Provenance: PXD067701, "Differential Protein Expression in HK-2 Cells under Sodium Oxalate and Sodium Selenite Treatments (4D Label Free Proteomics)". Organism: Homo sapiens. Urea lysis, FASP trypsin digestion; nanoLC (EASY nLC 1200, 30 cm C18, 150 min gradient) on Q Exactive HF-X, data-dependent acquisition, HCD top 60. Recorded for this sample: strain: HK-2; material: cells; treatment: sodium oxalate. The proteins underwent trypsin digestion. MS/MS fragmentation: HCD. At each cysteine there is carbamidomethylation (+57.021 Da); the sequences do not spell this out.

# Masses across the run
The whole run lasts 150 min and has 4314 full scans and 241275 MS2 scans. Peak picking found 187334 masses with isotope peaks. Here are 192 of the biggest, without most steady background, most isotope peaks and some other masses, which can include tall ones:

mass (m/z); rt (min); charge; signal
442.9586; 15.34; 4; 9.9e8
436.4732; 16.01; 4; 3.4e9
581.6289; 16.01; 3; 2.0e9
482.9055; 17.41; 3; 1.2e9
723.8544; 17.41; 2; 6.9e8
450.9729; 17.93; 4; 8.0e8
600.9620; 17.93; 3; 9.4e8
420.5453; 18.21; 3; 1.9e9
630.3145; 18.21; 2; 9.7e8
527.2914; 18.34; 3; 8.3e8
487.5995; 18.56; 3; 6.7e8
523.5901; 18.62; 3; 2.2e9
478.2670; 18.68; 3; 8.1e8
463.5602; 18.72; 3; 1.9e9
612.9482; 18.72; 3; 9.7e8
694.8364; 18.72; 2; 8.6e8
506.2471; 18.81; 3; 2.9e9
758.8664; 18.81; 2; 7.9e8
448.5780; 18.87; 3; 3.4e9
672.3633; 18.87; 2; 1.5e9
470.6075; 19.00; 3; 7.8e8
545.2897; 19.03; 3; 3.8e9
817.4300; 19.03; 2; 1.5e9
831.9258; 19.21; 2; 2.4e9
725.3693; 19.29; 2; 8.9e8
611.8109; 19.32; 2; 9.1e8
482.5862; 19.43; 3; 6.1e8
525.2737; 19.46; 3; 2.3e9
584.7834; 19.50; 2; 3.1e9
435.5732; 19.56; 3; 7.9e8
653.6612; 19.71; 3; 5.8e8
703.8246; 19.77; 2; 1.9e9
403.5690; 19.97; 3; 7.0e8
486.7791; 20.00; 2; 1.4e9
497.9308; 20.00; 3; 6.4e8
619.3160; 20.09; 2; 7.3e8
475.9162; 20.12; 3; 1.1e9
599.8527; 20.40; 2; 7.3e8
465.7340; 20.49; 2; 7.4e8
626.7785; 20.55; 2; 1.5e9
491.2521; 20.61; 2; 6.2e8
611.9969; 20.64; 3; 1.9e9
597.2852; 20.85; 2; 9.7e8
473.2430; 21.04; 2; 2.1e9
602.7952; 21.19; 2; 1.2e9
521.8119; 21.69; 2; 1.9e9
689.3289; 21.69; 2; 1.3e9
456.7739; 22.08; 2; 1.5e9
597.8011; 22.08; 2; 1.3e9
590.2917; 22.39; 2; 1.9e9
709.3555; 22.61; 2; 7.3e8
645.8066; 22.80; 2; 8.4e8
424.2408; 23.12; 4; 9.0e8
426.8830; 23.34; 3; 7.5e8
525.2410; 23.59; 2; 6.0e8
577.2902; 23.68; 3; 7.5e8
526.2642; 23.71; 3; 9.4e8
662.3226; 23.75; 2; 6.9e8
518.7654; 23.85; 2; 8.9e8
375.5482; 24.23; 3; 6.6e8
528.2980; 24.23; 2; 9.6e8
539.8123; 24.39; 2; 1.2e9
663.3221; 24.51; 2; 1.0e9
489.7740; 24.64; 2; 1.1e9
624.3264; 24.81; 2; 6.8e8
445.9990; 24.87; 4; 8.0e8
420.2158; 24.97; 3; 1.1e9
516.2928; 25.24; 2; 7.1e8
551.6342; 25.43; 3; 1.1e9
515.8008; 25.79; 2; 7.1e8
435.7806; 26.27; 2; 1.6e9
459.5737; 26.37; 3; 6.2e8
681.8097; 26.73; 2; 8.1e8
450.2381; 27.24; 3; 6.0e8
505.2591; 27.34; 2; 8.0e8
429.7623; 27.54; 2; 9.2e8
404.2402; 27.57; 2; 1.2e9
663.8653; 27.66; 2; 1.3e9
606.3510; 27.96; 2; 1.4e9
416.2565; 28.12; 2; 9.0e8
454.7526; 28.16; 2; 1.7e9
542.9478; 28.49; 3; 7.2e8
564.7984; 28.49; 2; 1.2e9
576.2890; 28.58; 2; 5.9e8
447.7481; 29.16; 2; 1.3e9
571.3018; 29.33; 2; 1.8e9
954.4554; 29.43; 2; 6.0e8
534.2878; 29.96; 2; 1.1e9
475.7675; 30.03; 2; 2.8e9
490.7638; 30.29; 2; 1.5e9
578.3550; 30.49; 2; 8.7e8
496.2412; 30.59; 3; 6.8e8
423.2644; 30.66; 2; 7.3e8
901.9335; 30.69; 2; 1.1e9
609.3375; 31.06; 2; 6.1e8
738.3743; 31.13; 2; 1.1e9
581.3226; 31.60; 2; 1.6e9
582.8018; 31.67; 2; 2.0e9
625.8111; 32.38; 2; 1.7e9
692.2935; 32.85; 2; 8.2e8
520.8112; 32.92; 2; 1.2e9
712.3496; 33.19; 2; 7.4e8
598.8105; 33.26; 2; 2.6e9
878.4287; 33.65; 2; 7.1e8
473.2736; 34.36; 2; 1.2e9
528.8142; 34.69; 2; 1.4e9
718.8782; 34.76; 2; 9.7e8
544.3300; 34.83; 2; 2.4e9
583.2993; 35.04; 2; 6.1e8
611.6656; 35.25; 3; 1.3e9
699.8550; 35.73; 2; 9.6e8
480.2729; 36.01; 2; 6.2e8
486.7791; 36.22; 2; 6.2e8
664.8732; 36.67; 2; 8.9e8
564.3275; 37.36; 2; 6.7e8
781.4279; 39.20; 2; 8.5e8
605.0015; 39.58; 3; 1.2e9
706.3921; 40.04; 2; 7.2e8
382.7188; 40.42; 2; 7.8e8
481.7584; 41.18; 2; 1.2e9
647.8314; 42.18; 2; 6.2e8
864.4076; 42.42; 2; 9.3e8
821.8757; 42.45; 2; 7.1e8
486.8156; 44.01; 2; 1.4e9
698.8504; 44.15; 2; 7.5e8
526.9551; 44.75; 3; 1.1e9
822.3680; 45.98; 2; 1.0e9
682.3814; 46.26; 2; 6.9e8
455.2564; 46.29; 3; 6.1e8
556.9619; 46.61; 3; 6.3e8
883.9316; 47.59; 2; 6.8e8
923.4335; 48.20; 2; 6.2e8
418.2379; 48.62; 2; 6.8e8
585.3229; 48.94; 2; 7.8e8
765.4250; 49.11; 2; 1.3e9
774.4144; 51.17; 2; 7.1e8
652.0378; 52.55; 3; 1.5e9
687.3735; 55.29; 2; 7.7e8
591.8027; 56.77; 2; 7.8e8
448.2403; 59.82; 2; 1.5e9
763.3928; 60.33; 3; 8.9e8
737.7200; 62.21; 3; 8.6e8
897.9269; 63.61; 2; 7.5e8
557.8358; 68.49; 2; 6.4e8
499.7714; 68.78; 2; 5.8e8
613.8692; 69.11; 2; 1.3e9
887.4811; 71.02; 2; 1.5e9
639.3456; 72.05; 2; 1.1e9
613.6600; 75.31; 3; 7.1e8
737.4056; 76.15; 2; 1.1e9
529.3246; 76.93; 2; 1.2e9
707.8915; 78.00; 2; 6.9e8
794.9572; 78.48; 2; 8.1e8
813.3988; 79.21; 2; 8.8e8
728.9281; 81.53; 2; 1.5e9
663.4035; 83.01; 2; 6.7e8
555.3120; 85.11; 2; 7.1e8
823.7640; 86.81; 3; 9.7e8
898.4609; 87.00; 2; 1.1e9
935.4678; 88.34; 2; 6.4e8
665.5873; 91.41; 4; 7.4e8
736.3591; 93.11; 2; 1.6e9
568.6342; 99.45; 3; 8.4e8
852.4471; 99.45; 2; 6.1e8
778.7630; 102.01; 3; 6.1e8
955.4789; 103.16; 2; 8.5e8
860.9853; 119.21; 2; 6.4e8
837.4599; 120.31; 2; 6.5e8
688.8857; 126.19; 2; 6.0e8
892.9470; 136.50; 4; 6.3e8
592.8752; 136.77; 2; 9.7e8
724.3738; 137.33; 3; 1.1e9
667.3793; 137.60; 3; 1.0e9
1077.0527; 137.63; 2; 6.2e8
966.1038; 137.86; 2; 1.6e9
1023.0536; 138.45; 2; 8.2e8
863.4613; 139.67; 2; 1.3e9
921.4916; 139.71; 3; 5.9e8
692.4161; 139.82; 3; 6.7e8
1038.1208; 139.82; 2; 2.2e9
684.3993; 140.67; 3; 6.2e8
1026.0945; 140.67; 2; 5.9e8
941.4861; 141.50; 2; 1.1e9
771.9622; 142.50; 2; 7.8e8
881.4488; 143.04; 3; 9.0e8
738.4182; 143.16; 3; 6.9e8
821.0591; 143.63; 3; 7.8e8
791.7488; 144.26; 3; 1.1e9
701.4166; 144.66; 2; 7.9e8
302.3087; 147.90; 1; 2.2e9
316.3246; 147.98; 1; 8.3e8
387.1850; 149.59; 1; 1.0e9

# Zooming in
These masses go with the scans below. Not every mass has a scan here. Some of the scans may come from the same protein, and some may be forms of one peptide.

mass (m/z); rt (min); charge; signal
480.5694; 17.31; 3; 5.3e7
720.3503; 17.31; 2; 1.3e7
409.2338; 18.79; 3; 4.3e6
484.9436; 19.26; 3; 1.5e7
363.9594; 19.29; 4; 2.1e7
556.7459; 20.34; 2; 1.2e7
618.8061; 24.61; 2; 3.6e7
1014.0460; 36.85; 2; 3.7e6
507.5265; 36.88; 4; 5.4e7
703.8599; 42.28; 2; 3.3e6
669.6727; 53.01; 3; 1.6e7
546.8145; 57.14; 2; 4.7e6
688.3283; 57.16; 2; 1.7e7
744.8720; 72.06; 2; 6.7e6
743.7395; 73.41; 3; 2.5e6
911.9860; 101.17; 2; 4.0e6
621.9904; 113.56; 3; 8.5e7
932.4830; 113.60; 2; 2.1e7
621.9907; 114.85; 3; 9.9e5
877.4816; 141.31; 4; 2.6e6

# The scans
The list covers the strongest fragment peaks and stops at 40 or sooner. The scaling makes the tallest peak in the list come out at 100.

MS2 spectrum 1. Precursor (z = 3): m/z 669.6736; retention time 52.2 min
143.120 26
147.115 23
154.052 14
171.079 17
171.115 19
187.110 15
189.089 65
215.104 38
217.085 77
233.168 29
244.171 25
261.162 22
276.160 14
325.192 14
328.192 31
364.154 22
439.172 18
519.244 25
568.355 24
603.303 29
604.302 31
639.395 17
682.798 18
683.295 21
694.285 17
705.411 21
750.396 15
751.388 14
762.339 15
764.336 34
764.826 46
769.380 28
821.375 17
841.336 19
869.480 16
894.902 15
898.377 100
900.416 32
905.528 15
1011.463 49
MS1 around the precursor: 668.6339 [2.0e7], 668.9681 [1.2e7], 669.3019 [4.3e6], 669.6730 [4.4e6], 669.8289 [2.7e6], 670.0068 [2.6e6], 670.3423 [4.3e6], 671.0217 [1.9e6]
Putative peptide: none found

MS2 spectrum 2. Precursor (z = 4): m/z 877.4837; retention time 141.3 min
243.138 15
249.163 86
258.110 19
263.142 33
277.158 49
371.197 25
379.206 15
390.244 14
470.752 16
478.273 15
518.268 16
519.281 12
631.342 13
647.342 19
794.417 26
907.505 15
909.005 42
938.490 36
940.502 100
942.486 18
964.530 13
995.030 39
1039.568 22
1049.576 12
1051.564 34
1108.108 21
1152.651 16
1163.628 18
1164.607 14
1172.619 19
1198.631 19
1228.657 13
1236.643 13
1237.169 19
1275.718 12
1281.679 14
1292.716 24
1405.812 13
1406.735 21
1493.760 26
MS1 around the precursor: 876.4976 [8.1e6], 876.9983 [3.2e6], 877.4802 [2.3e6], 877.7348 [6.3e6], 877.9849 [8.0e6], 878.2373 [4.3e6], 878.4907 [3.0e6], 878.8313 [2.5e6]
Putative peptide: YILEQFLQQELLINITEHELVPEHVVMTK
Confidence: 99%
Next best: none
Protein: DNA-directed RNA polymerases I, II, and III subunit RPABC1 (POLR2E, P19388)
Labelled peaks:
243.138 15 internal LE
249.163 86 a2
258.110 19 internal EQ
263.142 33 ?
277.158 49 b2
371.197 25 internal LEQ
379.206 15 y3
390.244 14 b3
470.752 16 y8++
478.273 15 y4
518.268 16 ?
519.281 12 b4
631.342 13 ?
647.342 19 b5
794.417 26 b6
907.505 15 b7
909.005 42 ?
938.490 36 y16++
940.502 100 y8
942.486 18 ?
964.530 13 ?
995.030 39 y17++
1039.568 22 y9
1049.576 12 ?
1051.564 34 y18++
1108.108 21 y19++
1152.651 16 y10
1163.628 18 b9
1164.607 14 ?
1172.619 19 y20++
1198.631 19 ?
1228.657 13 ?
1236.643 13 y21++
1237.169 19 ?
1275.718 12 ?
1281.679 14 y11
1292.716 24 ?
1405.812 13 ?
1406.735 21 ?
1493.760 26 ?

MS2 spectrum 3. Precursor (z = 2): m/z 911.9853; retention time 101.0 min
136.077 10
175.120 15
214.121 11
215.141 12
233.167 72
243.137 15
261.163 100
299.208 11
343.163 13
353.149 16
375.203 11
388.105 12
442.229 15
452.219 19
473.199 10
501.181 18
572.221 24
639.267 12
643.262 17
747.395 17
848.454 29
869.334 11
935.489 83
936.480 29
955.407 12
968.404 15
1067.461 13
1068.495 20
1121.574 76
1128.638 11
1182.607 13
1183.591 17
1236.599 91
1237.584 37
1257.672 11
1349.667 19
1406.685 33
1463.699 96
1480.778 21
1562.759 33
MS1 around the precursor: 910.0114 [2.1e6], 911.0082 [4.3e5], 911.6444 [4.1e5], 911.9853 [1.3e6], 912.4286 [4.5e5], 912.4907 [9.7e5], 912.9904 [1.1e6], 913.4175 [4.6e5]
Putative peptide: LFVGGLDWSTTQETLR
Confidence: 99%
Next best: none
Protein: DAZ-associated protein 1 (DAZAP1, Q96EP5)
Labelled peaks:
136.077 10 ?
175.120 15 y1
214.121 11 internal VGG
215.141 12 internal TL
233.167 72 a2
243.137 15 ?
261.163 100 b2
299.208 11 ?
343.163 13 internal GGLD
353.149 16 ?
375.203 11 ?
388.105 12 ?
442.229 15 ?
452.219 19 ?
473.199 10 ?
501.181 18 ?
572.221 24 ?
639.267 12 ?
643.262 17 ?
747.395 17 y6
848.454 29 y7
869.334 11 ?
935.489 83 y8
936.480 29 ?
955.407 12 ?
968.404 15 ?
1067.461 13 ?
1068.495 20 ?
1121.574 76 y9
1128.638 11 ?
1182.607 13 ?
1183.591 17 ?
1236.599 91 y10
1237.584 37 ?
1257.672 11 ?
1349.667 19 y11
1406.685 33 y12
1463.699 96 y13
1480.778 21 ?
1562.759 33 y14

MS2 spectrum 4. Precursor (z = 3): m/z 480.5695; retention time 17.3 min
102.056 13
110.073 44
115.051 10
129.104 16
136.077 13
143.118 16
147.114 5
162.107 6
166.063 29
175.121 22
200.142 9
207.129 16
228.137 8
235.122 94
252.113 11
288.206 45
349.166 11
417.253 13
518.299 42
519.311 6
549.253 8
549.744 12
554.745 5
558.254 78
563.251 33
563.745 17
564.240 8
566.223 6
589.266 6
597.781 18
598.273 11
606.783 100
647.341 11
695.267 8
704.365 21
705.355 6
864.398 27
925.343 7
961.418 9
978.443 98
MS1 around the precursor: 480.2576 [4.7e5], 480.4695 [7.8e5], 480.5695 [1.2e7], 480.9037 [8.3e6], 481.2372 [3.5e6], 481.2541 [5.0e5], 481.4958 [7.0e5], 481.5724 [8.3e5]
Putative peptide: GGIPHNCGETELR
Confidence: 99%
Next best: none
Protein: DAZ-associated protein 1 (DAZAP1, Q96EP5)
Labelled peaks:
102.056 13 immonium E
110.073 44 immonium H
115.051 10 b2
129.104 16 ?
136.077 13 ?
143.118 16 ?
147.114 5 ?
162.107 6 ?
166.063 29 ?
175.121 22 y1
200.142 9 a3
207.129 16 ?
228.137 8 b3
235.122 94 internal PH
252.113 11 internal HN
288.206 45 y2
349.166 11 internal PHN
417.253 13 y3
518.299 42 y4
519.311 6 ?
549.253 8 y9-H2O++
549.744 12 y9-NH3++
554.745 5 ?
558.254 78 y9++
563.251 33 ?
563.745 17 ?
564.240 8 ?
566.223 6 internal PHNCG
589.266 6 ?
597.781 18 y10-H2O++
598.273 11 y10-NH3++
606.783 100 y10++
647.341 11 y5
695.267 8 internal PHNCGE
704.365 21 y6
705.355 6 ?
864.398 27 y7
925.343 7 ?
961.418 9 y8-NH3
978.443 98 y8

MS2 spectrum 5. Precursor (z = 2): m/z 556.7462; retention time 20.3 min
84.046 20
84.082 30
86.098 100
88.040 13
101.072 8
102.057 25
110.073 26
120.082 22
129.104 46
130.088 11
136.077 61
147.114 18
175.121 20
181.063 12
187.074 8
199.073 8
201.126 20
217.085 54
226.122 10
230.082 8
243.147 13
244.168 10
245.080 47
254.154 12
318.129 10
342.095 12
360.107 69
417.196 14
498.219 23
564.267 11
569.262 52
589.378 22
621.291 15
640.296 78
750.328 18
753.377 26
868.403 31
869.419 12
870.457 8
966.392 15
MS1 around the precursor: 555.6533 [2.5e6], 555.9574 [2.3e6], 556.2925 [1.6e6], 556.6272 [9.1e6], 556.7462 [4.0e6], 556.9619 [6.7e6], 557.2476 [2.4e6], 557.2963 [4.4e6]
Putative peptide: DEDLAAYCR
Confidence: 99%
Next best: none
Protein: 2',3'-cyclic-nucleotide 3'-phosphodiesterase (CNP, P09543)
Labelled peaks:
84.046 20 immonium E-H2O
84.082 30 ?
86.098 100 immonium L/I
88.040 13 a1
101.072 8 ?
102.057 25 immonium E
110.073 26 ?
120.082 22 ?
129.104 46 ?
130.088 11 ?
136.077 61 immonium Y
147.114 18 ?
175.121 20 y1
181.063 12 ?
187.074 8 ?
199.073 8 ?
201.126 20 ?
217.085 54 a2
226.122 10 ?
230.082 8 ?
243.147 13 ?
244.168 10 ?
245.080 47 b2
254.154 12 ?
318.129 10 y2-NH3
342.095 12 b3-H2O
360.107 69 b3
417.196 14 ?
498.219 23 y3
564.267 11 ?
569.262 52 y4
589.378 22 ?
621.291 15 ?
640.296 78 y5
750.328 18 ?
753.377 26 y6
868.403 31 y7
869.419 12 ?
870.457 8 ?
966.392 15 ?

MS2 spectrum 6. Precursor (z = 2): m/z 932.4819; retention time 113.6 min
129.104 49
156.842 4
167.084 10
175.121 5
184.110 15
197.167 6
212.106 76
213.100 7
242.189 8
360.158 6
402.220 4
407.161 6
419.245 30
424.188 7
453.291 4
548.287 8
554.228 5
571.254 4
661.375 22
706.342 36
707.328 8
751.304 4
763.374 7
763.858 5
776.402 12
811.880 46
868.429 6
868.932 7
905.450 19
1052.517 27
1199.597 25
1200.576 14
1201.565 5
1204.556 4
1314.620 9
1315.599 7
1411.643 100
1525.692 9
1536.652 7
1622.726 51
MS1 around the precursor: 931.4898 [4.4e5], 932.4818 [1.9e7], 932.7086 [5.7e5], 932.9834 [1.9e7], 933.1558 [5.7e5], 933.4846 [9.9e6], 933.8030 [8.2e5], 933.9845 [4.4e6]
Putative peptide: KIPNPDFFEDLEPFR
Confidence: 99%
Next best: none
Protein: Calnexin (CANX, P27824)
Labelled peaks:
129.104 49 ?
156.842 4 ?
167.084 10 ?
175.121 5 y1
184.110 15 internal PN-CO
197.167 6 ?
212.106 76 internal PN
213.100 7 ?
242.189 8 b2
360.158 6 internal PDF
402.220 4 y3-NH3
407.161 6 ?
419.245 30 y3
424.188 7 internal FFE
453.291 4 b4
548.287 8 y4
554.228 5 ?
571.254 4 internal PNPDF
661.375 22 y5
706.342 36 y11++
707.328 8 ?
751.304 4 internal PDFFED
763.374 7 b13-NH3++
763.858 5 ?
776.402 12 y6
811.880 46 y13++
868.429 6 y14++
868.932 7 y14++ isotope
905.450 19 y7
1052.517 27 y8
1199.597 25 y9
1200.576 14 ?
1201.565 5 ?
1204.556 4 ?
1314.620 9 y10
1315.599 7 ?
1411.643 100 y11
1525.692 9 y12
1536.652 7 ?
1622.726 51 ?

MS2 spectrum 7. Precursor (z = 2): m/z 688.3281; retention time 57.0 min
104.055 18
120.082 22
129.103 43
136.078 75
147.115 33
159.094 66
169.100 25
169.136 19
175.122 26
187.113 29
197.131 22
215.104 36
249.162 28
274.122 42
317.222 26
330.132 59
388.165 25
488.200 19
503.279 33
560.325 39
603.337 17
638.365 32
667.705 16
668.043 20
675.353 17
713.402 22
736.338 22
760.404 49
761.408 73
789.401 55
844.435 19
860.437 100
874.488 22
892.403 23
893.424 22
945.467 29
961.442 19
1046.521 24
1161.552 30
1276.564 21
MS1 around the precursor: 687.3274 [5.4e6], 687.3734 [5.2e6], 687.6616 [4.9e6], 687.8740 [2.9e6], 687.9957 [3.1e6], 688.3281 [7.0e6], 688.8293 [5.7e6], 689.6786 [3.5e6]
Putative peptide: VDDWANDGWGLK
Confidence: 99%
Next best: none
Protein: Calnexin (CANX, P27824)
Labelled peaks:
104.055 18 ?
120.082 22 ?
129.103 43 y1-H2O
136.078 75 ?
147.115 33 y1
159.094 66 immonium W
169.100 25 ?
169.136 19 ?
175.122 26 ?
187.113 29 a2
197.131 22 ?
215.104 36 b2
249.162 28 ?
274.122 42 ?
317.222 26 y3
330.132 59 b3
388.165 25 ?
488.200 19 ?
503.279 33 ?
560.325 39 y5
603.337 17 ?
638.365 32 ?
667.705 16 ?
668.043 20 ?
675.353 17 y6
713.402 22 ?
736.338 22 ?
760.404 49 ?
761.408 73 ?
789.401 55 y7
844.435 19 ?
860.437 100 y8
874.488 22 ?
892.403 23 ?
893.424 22 ?
945.467 29 ?
961.442 19 ?
1046.521 24 y9
1161.552 30 y10
1276.564 21 y11

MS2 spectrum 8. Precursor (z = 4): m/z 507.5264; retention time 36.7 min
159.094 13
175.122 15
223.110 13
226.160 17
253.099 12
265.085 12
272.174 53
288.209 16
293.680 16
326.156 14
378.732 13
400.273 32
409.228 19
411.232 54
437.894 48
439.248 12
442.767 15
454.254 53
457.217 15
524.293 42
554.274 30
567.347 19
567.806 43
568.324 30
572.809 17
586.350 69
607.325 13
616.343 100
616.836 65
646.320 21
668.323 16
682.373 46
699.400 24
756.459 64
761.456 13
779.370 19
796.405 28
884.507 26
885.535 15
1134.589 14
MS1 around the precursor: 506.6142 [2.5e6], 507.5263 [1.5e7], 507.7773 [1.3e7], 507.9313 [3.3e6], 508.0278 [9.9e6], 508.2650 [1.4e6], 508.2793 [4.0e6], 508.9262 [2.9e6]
Putative peptide: KPPMIDNPSYQGIWKPR
Confidence: 99%
Next best: none
Protein: Calnexin (CANX, P27824)
Labelled peaks:
159.094 13 immonium W
175.122 15 y1
223.110 13 ?
226.160 17 b2
253.099 12 ?
265.085 12 ?
272.174 53 y2
288.209 16 ?
293.680 16 y4++
326.156 14 internal PPM
378.732 13 y6++
400.273 32 y3
409.228 19 ?
411.232 54 y10+++
437.894 48 ?
439.248 12 ?
442.767 15 y7++
454.254 53 b4
457.217 15 internal PMID
524.293 42 y8++
554.274 30 internal PPMID
567.347 19 b5
567.806 43 y9++
568.324 30 ?
572.809 17 ?
586.350 69 y4
607.325 13 y10-H2O++
616.343 100 y10++
616.836 65 ?
646.320 21 ?
668.323 16 ?
682.373 46 b6
699.400 24 ?
756.459 64 y6
761.456 13 ?
779.370 19 b7-NH3
796.405 28 b7
884.507 26 y7
885.535 15 ?
1134.589 14 y9

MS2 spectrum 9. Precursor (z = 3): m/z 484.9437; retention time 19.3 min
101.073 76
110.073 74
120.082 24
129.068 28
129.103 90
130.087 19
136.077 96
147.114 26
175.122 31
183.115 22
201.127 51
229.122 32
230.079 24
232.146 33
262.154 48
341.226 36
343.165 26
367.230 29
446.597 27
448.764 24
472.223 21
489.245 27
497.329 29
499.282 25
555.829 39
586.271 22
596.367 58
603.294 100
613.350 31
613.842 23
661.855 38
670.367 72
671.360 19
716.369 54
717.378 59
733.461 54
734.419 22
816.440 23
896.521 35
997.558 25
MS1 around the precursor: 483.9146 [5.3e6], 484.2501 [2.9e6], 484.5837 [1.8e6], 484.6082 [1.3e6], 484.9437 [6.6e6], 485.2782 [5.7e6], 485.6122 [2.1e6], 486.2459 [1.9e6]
Putative peptide: INDLTYHVRPPK
Confidence: 99%
Next best: none
Protein: Calcium uniporter protein, mitochondrial (MCU, Q8NE86)
Labelled peaks:
101.073 76 ?
110.073 74 immonium H
120.082 24 ?
129.068 28 ?
129.103 90 y1-H2O
130.087 19 y1-NH3
136.077 96 immonium Y
147.114 26 y1
175.122 31 ?
183.115 22 ?
201.127 51 internal DL-CO
229.122 32 internal DL
230.079 24 internal ND
232.146 33 ?
262.154 48 ?
341.226 36 y3
343.165 26 b3
367.230 29 y6++
446.597 27 ?
448.764 24 y7++
472.223 21 ?
489.245 27 ?
497.329 29 y4
499.282 25 y8++
555.829 39 y9++
586.271 22 ?
596.367 58 ?
603.294 100 ?
613.350 31 y10++
613.842 23 ?
661.855 38 y11-NH3++
670.367 72 y11++
671.360 19 ?
716.369 54 ?
717.378 59 ?
733.461 54 y6
734.419 22 ?
816.440 23 ?
896.521 35 y7
997.558 25 y8

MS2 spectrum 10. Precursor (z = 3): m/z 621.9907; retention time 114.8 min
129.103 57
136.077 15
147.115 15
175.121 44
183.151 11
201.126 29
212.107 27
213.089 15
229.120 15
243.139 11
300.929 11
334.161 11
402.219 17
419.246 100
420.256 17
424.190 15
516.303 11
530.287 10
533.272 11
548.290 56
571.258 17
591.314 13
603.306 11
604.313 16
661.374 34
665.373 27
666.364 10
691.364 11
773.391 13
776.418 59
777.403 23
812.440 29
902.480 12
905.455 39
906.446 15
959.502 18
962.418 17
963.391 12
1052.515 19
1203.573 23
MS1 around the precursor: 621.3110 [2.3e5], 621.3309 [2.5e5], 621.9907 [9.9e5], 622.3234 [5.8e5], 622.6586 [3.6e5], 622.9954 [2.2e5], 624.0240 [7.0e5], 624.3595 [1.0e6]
Same neutral mass as scan 6, in a different charge state. The peaks in common include scan 6's y1, y3, y4, y5, y7 and y8.
Putative peptide: KIPNPDFFEDLEPFR
Confidence: 99%
Next best: none
Protein: Calnexin (CANX, P27824)
Labelled peaks:
129.103 57 ?
136.077 15 ?
147.115 15 ?
175.121 44 y1
183.151 11 ?
201.126 29 internal DL-CO
212.107 27 internal PN
213.089 15 internal PD
229.120 15 internal DL
243.139 11 internal LE
300.929 11 ?
334.161 11 ?
402.219 17 y3-NH3
419.246 100 y3
420.256 17 ?
424.190 15 internal FFE
516.303 11 ?
530.287 10 ?
533.272 11 ?
548.290 56 y4
571.258 17 internal PNPDF
591.314 13 ?
603.306 11 ?
604.313 16 ?
661.374 34 y5
665.373 27 b6
666.364 10 ?
691.364 11 ?
773.391 13 ?
776.418 59 ?
777.403 23 ?
812.440 29 b7
902.480 12 ?
905.455 39 y7
906.446 15 ?
959.502 18 b8
962.418 17 ?
963.391 12 ?
1052.515 19 y8
1203.573 23 b10

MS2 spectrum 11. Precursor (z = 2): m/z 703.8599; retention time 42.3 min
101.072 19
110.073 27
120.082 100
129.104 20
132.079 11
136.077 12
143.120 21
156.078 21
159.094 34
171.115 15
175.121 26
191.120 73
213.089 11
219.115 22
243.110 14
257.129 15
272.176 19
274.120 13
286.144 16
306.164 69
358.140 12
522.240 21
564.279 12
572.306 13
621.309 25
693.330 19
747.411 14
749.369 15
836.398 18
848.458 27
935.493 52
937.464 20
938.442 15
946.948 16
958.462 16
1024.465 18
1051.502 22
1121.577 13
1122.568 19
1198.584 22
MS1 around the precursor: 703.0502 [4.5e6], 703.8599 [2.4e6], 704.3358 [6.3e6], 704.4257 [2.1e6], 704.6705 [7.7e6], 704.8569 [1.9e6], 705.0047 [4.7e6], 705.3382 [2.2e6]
Relative to scan 3, the neutral mass is about 416.25 Da lighter. The peaks in common include that scan's y1, y6, y7, y8 and y9.
Putative peptide: GLDWSTTQETLR
Confidence: 99%
Next best: none
Protein: DAZ-associated protein 1 (DAZAP1, Q96EP5)
Labelled peaks:
101.072 19 immonium Q
110.073 27 ?
120.082 100 ?
129.104 20 ?
132.079 11 ?
136.077 12 ?
143.120 21 a2
156.078 21 ?
159.094 34 immonium W
171.115 15 b2
175.121 26 y1
191.120 73 ?
213.089 11 ?
219.115 22 ?
243.110 14 ?
257.129 15 ?
272.176 19 ?
274.120 13 ?
286.144 16 b3
306.164 69 ?
358.140 12 ?
522.240 21 ?
564.279 12 ?
572.306 13 ?
621.309 25 ?
693.330 19 ?
747.411 14 y6
749.369 15 ?
836.398 18 ?
848.458 27 y7
935.493 52 y8
937.464 20 ?
938.442 15 ?
946.948 16 ?
958.462 16 ?
1024.465 18 ?
1051.502 22 ?
1121.577 13 y9
1122.568 19 ?
1198.584 22 ?

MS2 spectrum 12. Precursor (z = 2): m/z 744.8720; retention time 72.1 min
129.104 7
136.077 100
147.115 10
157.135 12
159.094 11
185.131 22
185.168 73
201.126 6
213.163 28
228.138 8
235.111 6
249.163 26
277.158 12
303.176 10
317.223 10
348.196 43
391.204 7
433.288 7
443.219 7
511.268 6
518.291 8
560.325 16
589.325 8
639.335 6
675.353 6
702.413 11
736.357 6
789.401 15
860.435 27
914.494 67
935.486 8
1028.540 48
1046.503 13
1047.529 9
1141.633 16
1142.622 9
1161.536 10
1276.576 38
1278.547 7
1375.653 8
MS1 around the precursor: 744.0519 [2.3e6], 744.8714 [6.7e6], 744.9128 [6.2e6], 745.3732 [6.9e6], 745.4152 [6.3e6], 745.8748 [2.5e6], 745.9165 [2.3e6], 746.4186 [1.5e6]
Against scan 7, this peptide measures about 113.09 Da heavier. Recurring here: scan 7's y1, y3, y5, y6, y7, y8, y10 and y11. Shifted by that mass: scan 7's b3 to 443.22 (b4 here).
Putative peptide: IVDDWANDGWGLK
Confidence: 99%
Next best: none
Protein: Calnexin (CANX, P27824)
Labelled peaks:
129.104 7 y1-H2O
136.077 100 ?
147.115 10 y1
157.135 12 ?
159.094 11 immonium W
185.131 22 ?
185.168 73 a2
201.126 6 ?
213.163 28 b2
228.138 8 ?
235.111 6 ?
249.163 26 ?
277.158 12 ?
303.176 10 ?
317.223 10 y3
348.196 43 ?
391.204 7 ?
433.288 7 ?
443.219 7 b4
511.268 6 ?
518.291 8 ?
560.325 16 y5
589.325 8 ?
639.335 6 ?
675.353 6 y6
702.413 11 ?
736.357 6 precursor-NH3++
789.401 15 y7
860.435 27 y8
914.494 67 ?
935.486 8 ?
1028.540 48 ?
1046.503 13 ?
1047.529 9 ?
1141.633 16 ?
1142.622 9 ?
1161.536 10 y10
1276.576 38 y11
1278.547 7 ?
1375.653 8 y12
Likely interfering peptide: LAYINPDLALEEK [z=2] - b2 185.13, b3 348.20, y4 518.29, y5 589.33, y6 702.41, y8 914.49, y9 1028.54

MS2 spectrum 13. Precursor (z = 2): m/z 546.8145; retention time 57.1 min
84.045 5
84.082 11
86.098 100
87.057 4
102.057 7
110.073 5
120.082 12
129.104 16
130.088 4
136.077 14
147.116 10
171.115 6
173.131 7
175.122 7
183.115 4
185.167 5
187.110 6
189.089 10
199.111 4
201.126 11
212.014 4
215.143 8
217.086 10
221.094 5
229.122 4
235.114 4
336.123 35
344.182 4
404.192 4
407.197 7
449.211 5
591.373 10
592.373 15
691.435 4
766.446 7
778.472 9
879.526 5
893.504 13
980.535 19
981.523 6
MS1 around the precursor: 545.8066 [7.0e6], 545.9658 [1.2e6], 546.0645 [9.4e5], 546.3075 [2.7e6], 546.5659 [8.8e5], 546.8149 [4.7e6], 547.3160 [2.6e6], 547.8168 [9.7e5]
Putative peptide: unknown

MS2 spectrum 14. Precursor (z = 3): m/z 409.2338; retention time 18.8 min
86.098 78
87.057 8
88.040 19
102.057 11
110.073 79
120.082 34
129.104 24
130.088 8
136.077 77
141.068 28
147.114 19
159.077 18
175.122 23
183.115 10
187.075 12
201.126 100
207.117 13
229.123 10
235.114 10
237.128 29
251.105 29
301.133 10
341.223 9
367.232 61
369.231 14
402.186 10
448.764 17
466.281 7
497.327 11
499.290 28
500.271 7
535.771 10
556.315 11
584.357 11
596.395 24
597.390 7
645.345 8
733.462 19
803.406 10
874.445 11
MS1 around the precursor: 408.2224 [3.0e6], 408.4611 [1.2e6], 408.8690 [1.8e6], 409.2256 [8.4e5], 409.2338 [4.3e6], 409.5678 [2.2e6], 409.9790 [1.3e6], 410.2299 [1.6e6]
Against scan 9, this peptide measures about 227.13 Da lighter. Shared peaks include scan 9's y1, y3, y4, y6, y6++, y7++ and y8++.
Putative peptide: DLTYHVRPPK
Confidence: 99%
Next best: none
Protein: Calcium uniporter protein, mitochondrial (MCU, Q8NE86)
Labelled peaks:
86.098 78 immonium L/I
87.057 8 ?
88.040 19 a1
102.057 11 ?
110.073 79 immonium H
120.082 34 ?
129.104 24 y1-H2O
130.088 8 y1-NH3
136.077 77 immonium Y
141.068 28 ?
147.114 19 y1
159.077 18 ?
175.122 23 ?
183.115 10 ?
187.075 12 ?
201.126 100 a2
207.117 13 ?
229.123 10 b2
235.114 10 ?
237.128 29 ?
251.105 29 ?
301.133 10 internal YH
341.223 9 y3
367.232 61 y6++
369.231 14 ?
402.186 10 internal TYH
448.764 17 y7++
466.281 7 ?
497.327 11 y4
499.290 28 y8++
500.271 7 ?
535.771 10 ?
556.315 11 ?
584.357 11 ?
596.395 24 y5
597.390 7 ?
645.345 8 ?
733.462 19 y6
803.406 10 ?
874.445 11 ?

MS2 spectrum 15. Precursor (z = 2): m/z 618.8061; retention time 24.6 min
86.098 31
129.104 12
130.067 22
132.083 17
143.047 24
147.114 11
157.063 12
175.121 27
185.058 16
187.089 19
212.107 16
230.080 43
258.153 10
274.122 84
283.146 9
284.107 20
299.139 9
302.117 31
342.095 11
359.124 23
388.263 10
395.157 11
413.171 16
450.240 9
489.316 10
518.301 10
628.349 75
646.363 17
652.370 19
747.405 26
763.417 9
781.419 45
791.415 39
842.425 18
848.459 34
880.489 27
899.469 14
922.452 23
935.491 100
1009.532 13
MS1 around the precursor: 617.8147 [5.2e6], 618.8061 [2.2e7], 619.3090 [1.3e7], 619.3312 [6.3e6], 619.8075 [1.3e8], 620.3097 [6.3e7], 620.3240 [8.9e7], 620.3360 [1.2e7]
Against scan 11, the neutral mass is about 170.11 Da lighter. The peaks in common include that scan's y1, y6, y7 and y8.
Putative peptide: DWSTTQETLR
Confidence: 99%
Next best: none
Protein: DAZ-associated protein 1 (DAZAP1, Q96EP5)
Labelled peaks:
86.098 31 immonium L/I
129.104 12 ?
130.067 22 ?
132.083 17 ?
143.047 24 ?
147.114 11 ?
157.063 12 ?
175.121 27 y1
185.058 16 ?
187.089 19 ?
212.107 16 ?
230.080 43 ?
258.153 10 ?
274.122 84 a2
283.146 9 ?
284.107 20 b2-H2O
299.139 9 ?
302.117 31 b2
342.095 11 ?
359.124 23 ?
388.263 10 ?
395.157 11 ?
413.171 16 ?
450.240 9 ?
489.316 10 ?
518.301 10 y4
628.349 75 y5-H2O
646.363 17 y5
652.370 19 ?
747.405 26 y6
763.417 9 ?
781.419 45 ?
791.415 39 ?
842.425 18 ?
848.459 34 y7
880.489 27 ?
899.469 14 ?
922.452 23 ?
935.491 100 y8
1009.532 13 ?

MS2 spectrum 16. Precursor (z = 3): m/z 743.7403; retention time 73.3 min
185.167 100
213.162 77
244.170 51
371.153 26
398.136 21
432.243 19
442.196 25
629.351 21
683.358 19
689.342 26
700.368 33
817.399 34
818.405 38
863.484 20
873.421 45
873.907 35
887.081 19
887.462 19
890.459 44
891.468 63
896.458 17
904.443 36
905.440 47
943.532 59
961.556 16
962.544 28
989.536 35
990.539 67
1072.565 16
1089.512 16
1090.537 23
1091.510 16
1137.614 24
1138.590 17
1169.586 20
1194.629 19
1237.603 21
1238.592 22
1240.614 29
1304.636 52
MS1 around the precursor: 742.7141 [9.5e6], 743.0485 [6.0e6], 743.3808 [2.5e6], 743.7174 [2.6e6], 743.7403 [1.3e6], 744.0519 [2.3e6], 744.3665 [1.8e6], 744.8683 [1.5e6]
Putative peptide: LVQQLYTTLCIEQHQLNK
Confidence: 50%
Next best: other (prob. 50%)
Protein: Calcium uniporter protein, mitochondrial (MCU, Q8NE86), if the peptide is right
Labelled peaks:
185.167 100 a2
213.162 77 b2
244.170 51 ?
371.153 26 ?
398.136 21 ?
432.243 19 ?
442.196 25 ?
629.351 21 ?
683.358 19 y11-H2O++
689.342 26 ?
700.368 33 ?
817.399 34 ?
818.405 38 ?
863.484 20 ?
873.421 45 ?
873.907 35 ?
887.081 19 ?
887.462 19 ?
890.459 44 ?
891.468 63 ?
896.458 17 y7
904.443 36 ?
905.440 47 ?
943.532 59 ?
961.556 16 ?
962.544 28 ?
989.536 35 ?
990.539 67 ?
1072.565 16 ?
1089.512 16 ?
1090.537 23 ?
1091.510 16 ?
1137.614 24 ?
1138.590 17 ?
1169.586 20 y9
1194.629 19 ?
1237.603 21 ?
1238.592 22 ?
1240.614 29 ?
1304.636 52 ?

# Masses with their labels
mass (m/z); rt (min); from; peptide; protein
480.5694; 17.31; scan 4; GGIPHNCGETELR; DAZAP1
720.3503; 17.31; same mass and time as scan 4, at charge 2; GGIPHNCGETELR; DAZAP1
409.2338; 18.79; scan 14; DLTYHVRPPK; MCU
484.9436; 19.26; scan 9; INDLTYHVRPPK; MCU
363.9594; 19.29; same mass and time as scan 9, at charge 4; INDLTYHVRPPK; MCU
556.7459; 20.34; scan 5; DEDLAAYCR; CNP
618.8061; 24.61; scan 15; DWSTTQETLR; DAZAP1
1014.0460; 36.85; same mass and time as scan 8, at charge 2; KPPMIDNPSYQGIWKPR; CANX
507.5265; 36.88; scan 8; KPPMIDNPSYQGIWKPR; CANX
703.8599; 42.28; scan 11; GLDWSTTQETLR; DAZAP1
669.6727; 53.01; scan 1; unknown; -
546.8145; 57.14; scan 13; unknown; -
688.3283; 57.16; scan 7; VDDWANDGWGLK; CANX
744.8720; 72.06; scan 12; IVDDWANDGWGLK; CANX
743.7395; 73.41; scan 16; LVQQLYTTLCIEQHQLNK (only a guess); MCU, if the peptide is right
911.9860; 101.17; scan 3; LFVGGLDWSTTQETLR; DAZAP1
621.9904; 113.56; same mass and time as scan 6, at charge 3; KIPNPDFFEDLEPFR; CANX
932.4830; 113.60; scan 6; KIPNPDFFEDLEPFR; CANX
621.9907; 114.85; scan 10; KIPNPDFFEDLEPFR; CANX
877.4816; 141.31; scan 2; YILEQFLQQELLINITEHELVPEHVVMTK; POLR2E

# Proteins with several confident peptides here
- Scans 3, 4, 11 and 15: 4 peptides of DAZ-associated protein 1 (DAZAP1, Q96EP5). These scans cover residues 12-27 and 118-130 of its 407 residues.
- Scans 6, 7, 8, 10 and 12: 4 peptides of Calnexin (CANX, P27824). These scans cover residues 384-415 and 446-458 of its 592 residues.
- Scans 9 and 14: 2 peptides of Calcium uniporter protein, mitochondrial (MCU, Q8NE86). These scans cover residues 153-164 of its 351 residues. Scan 16 may belong here too.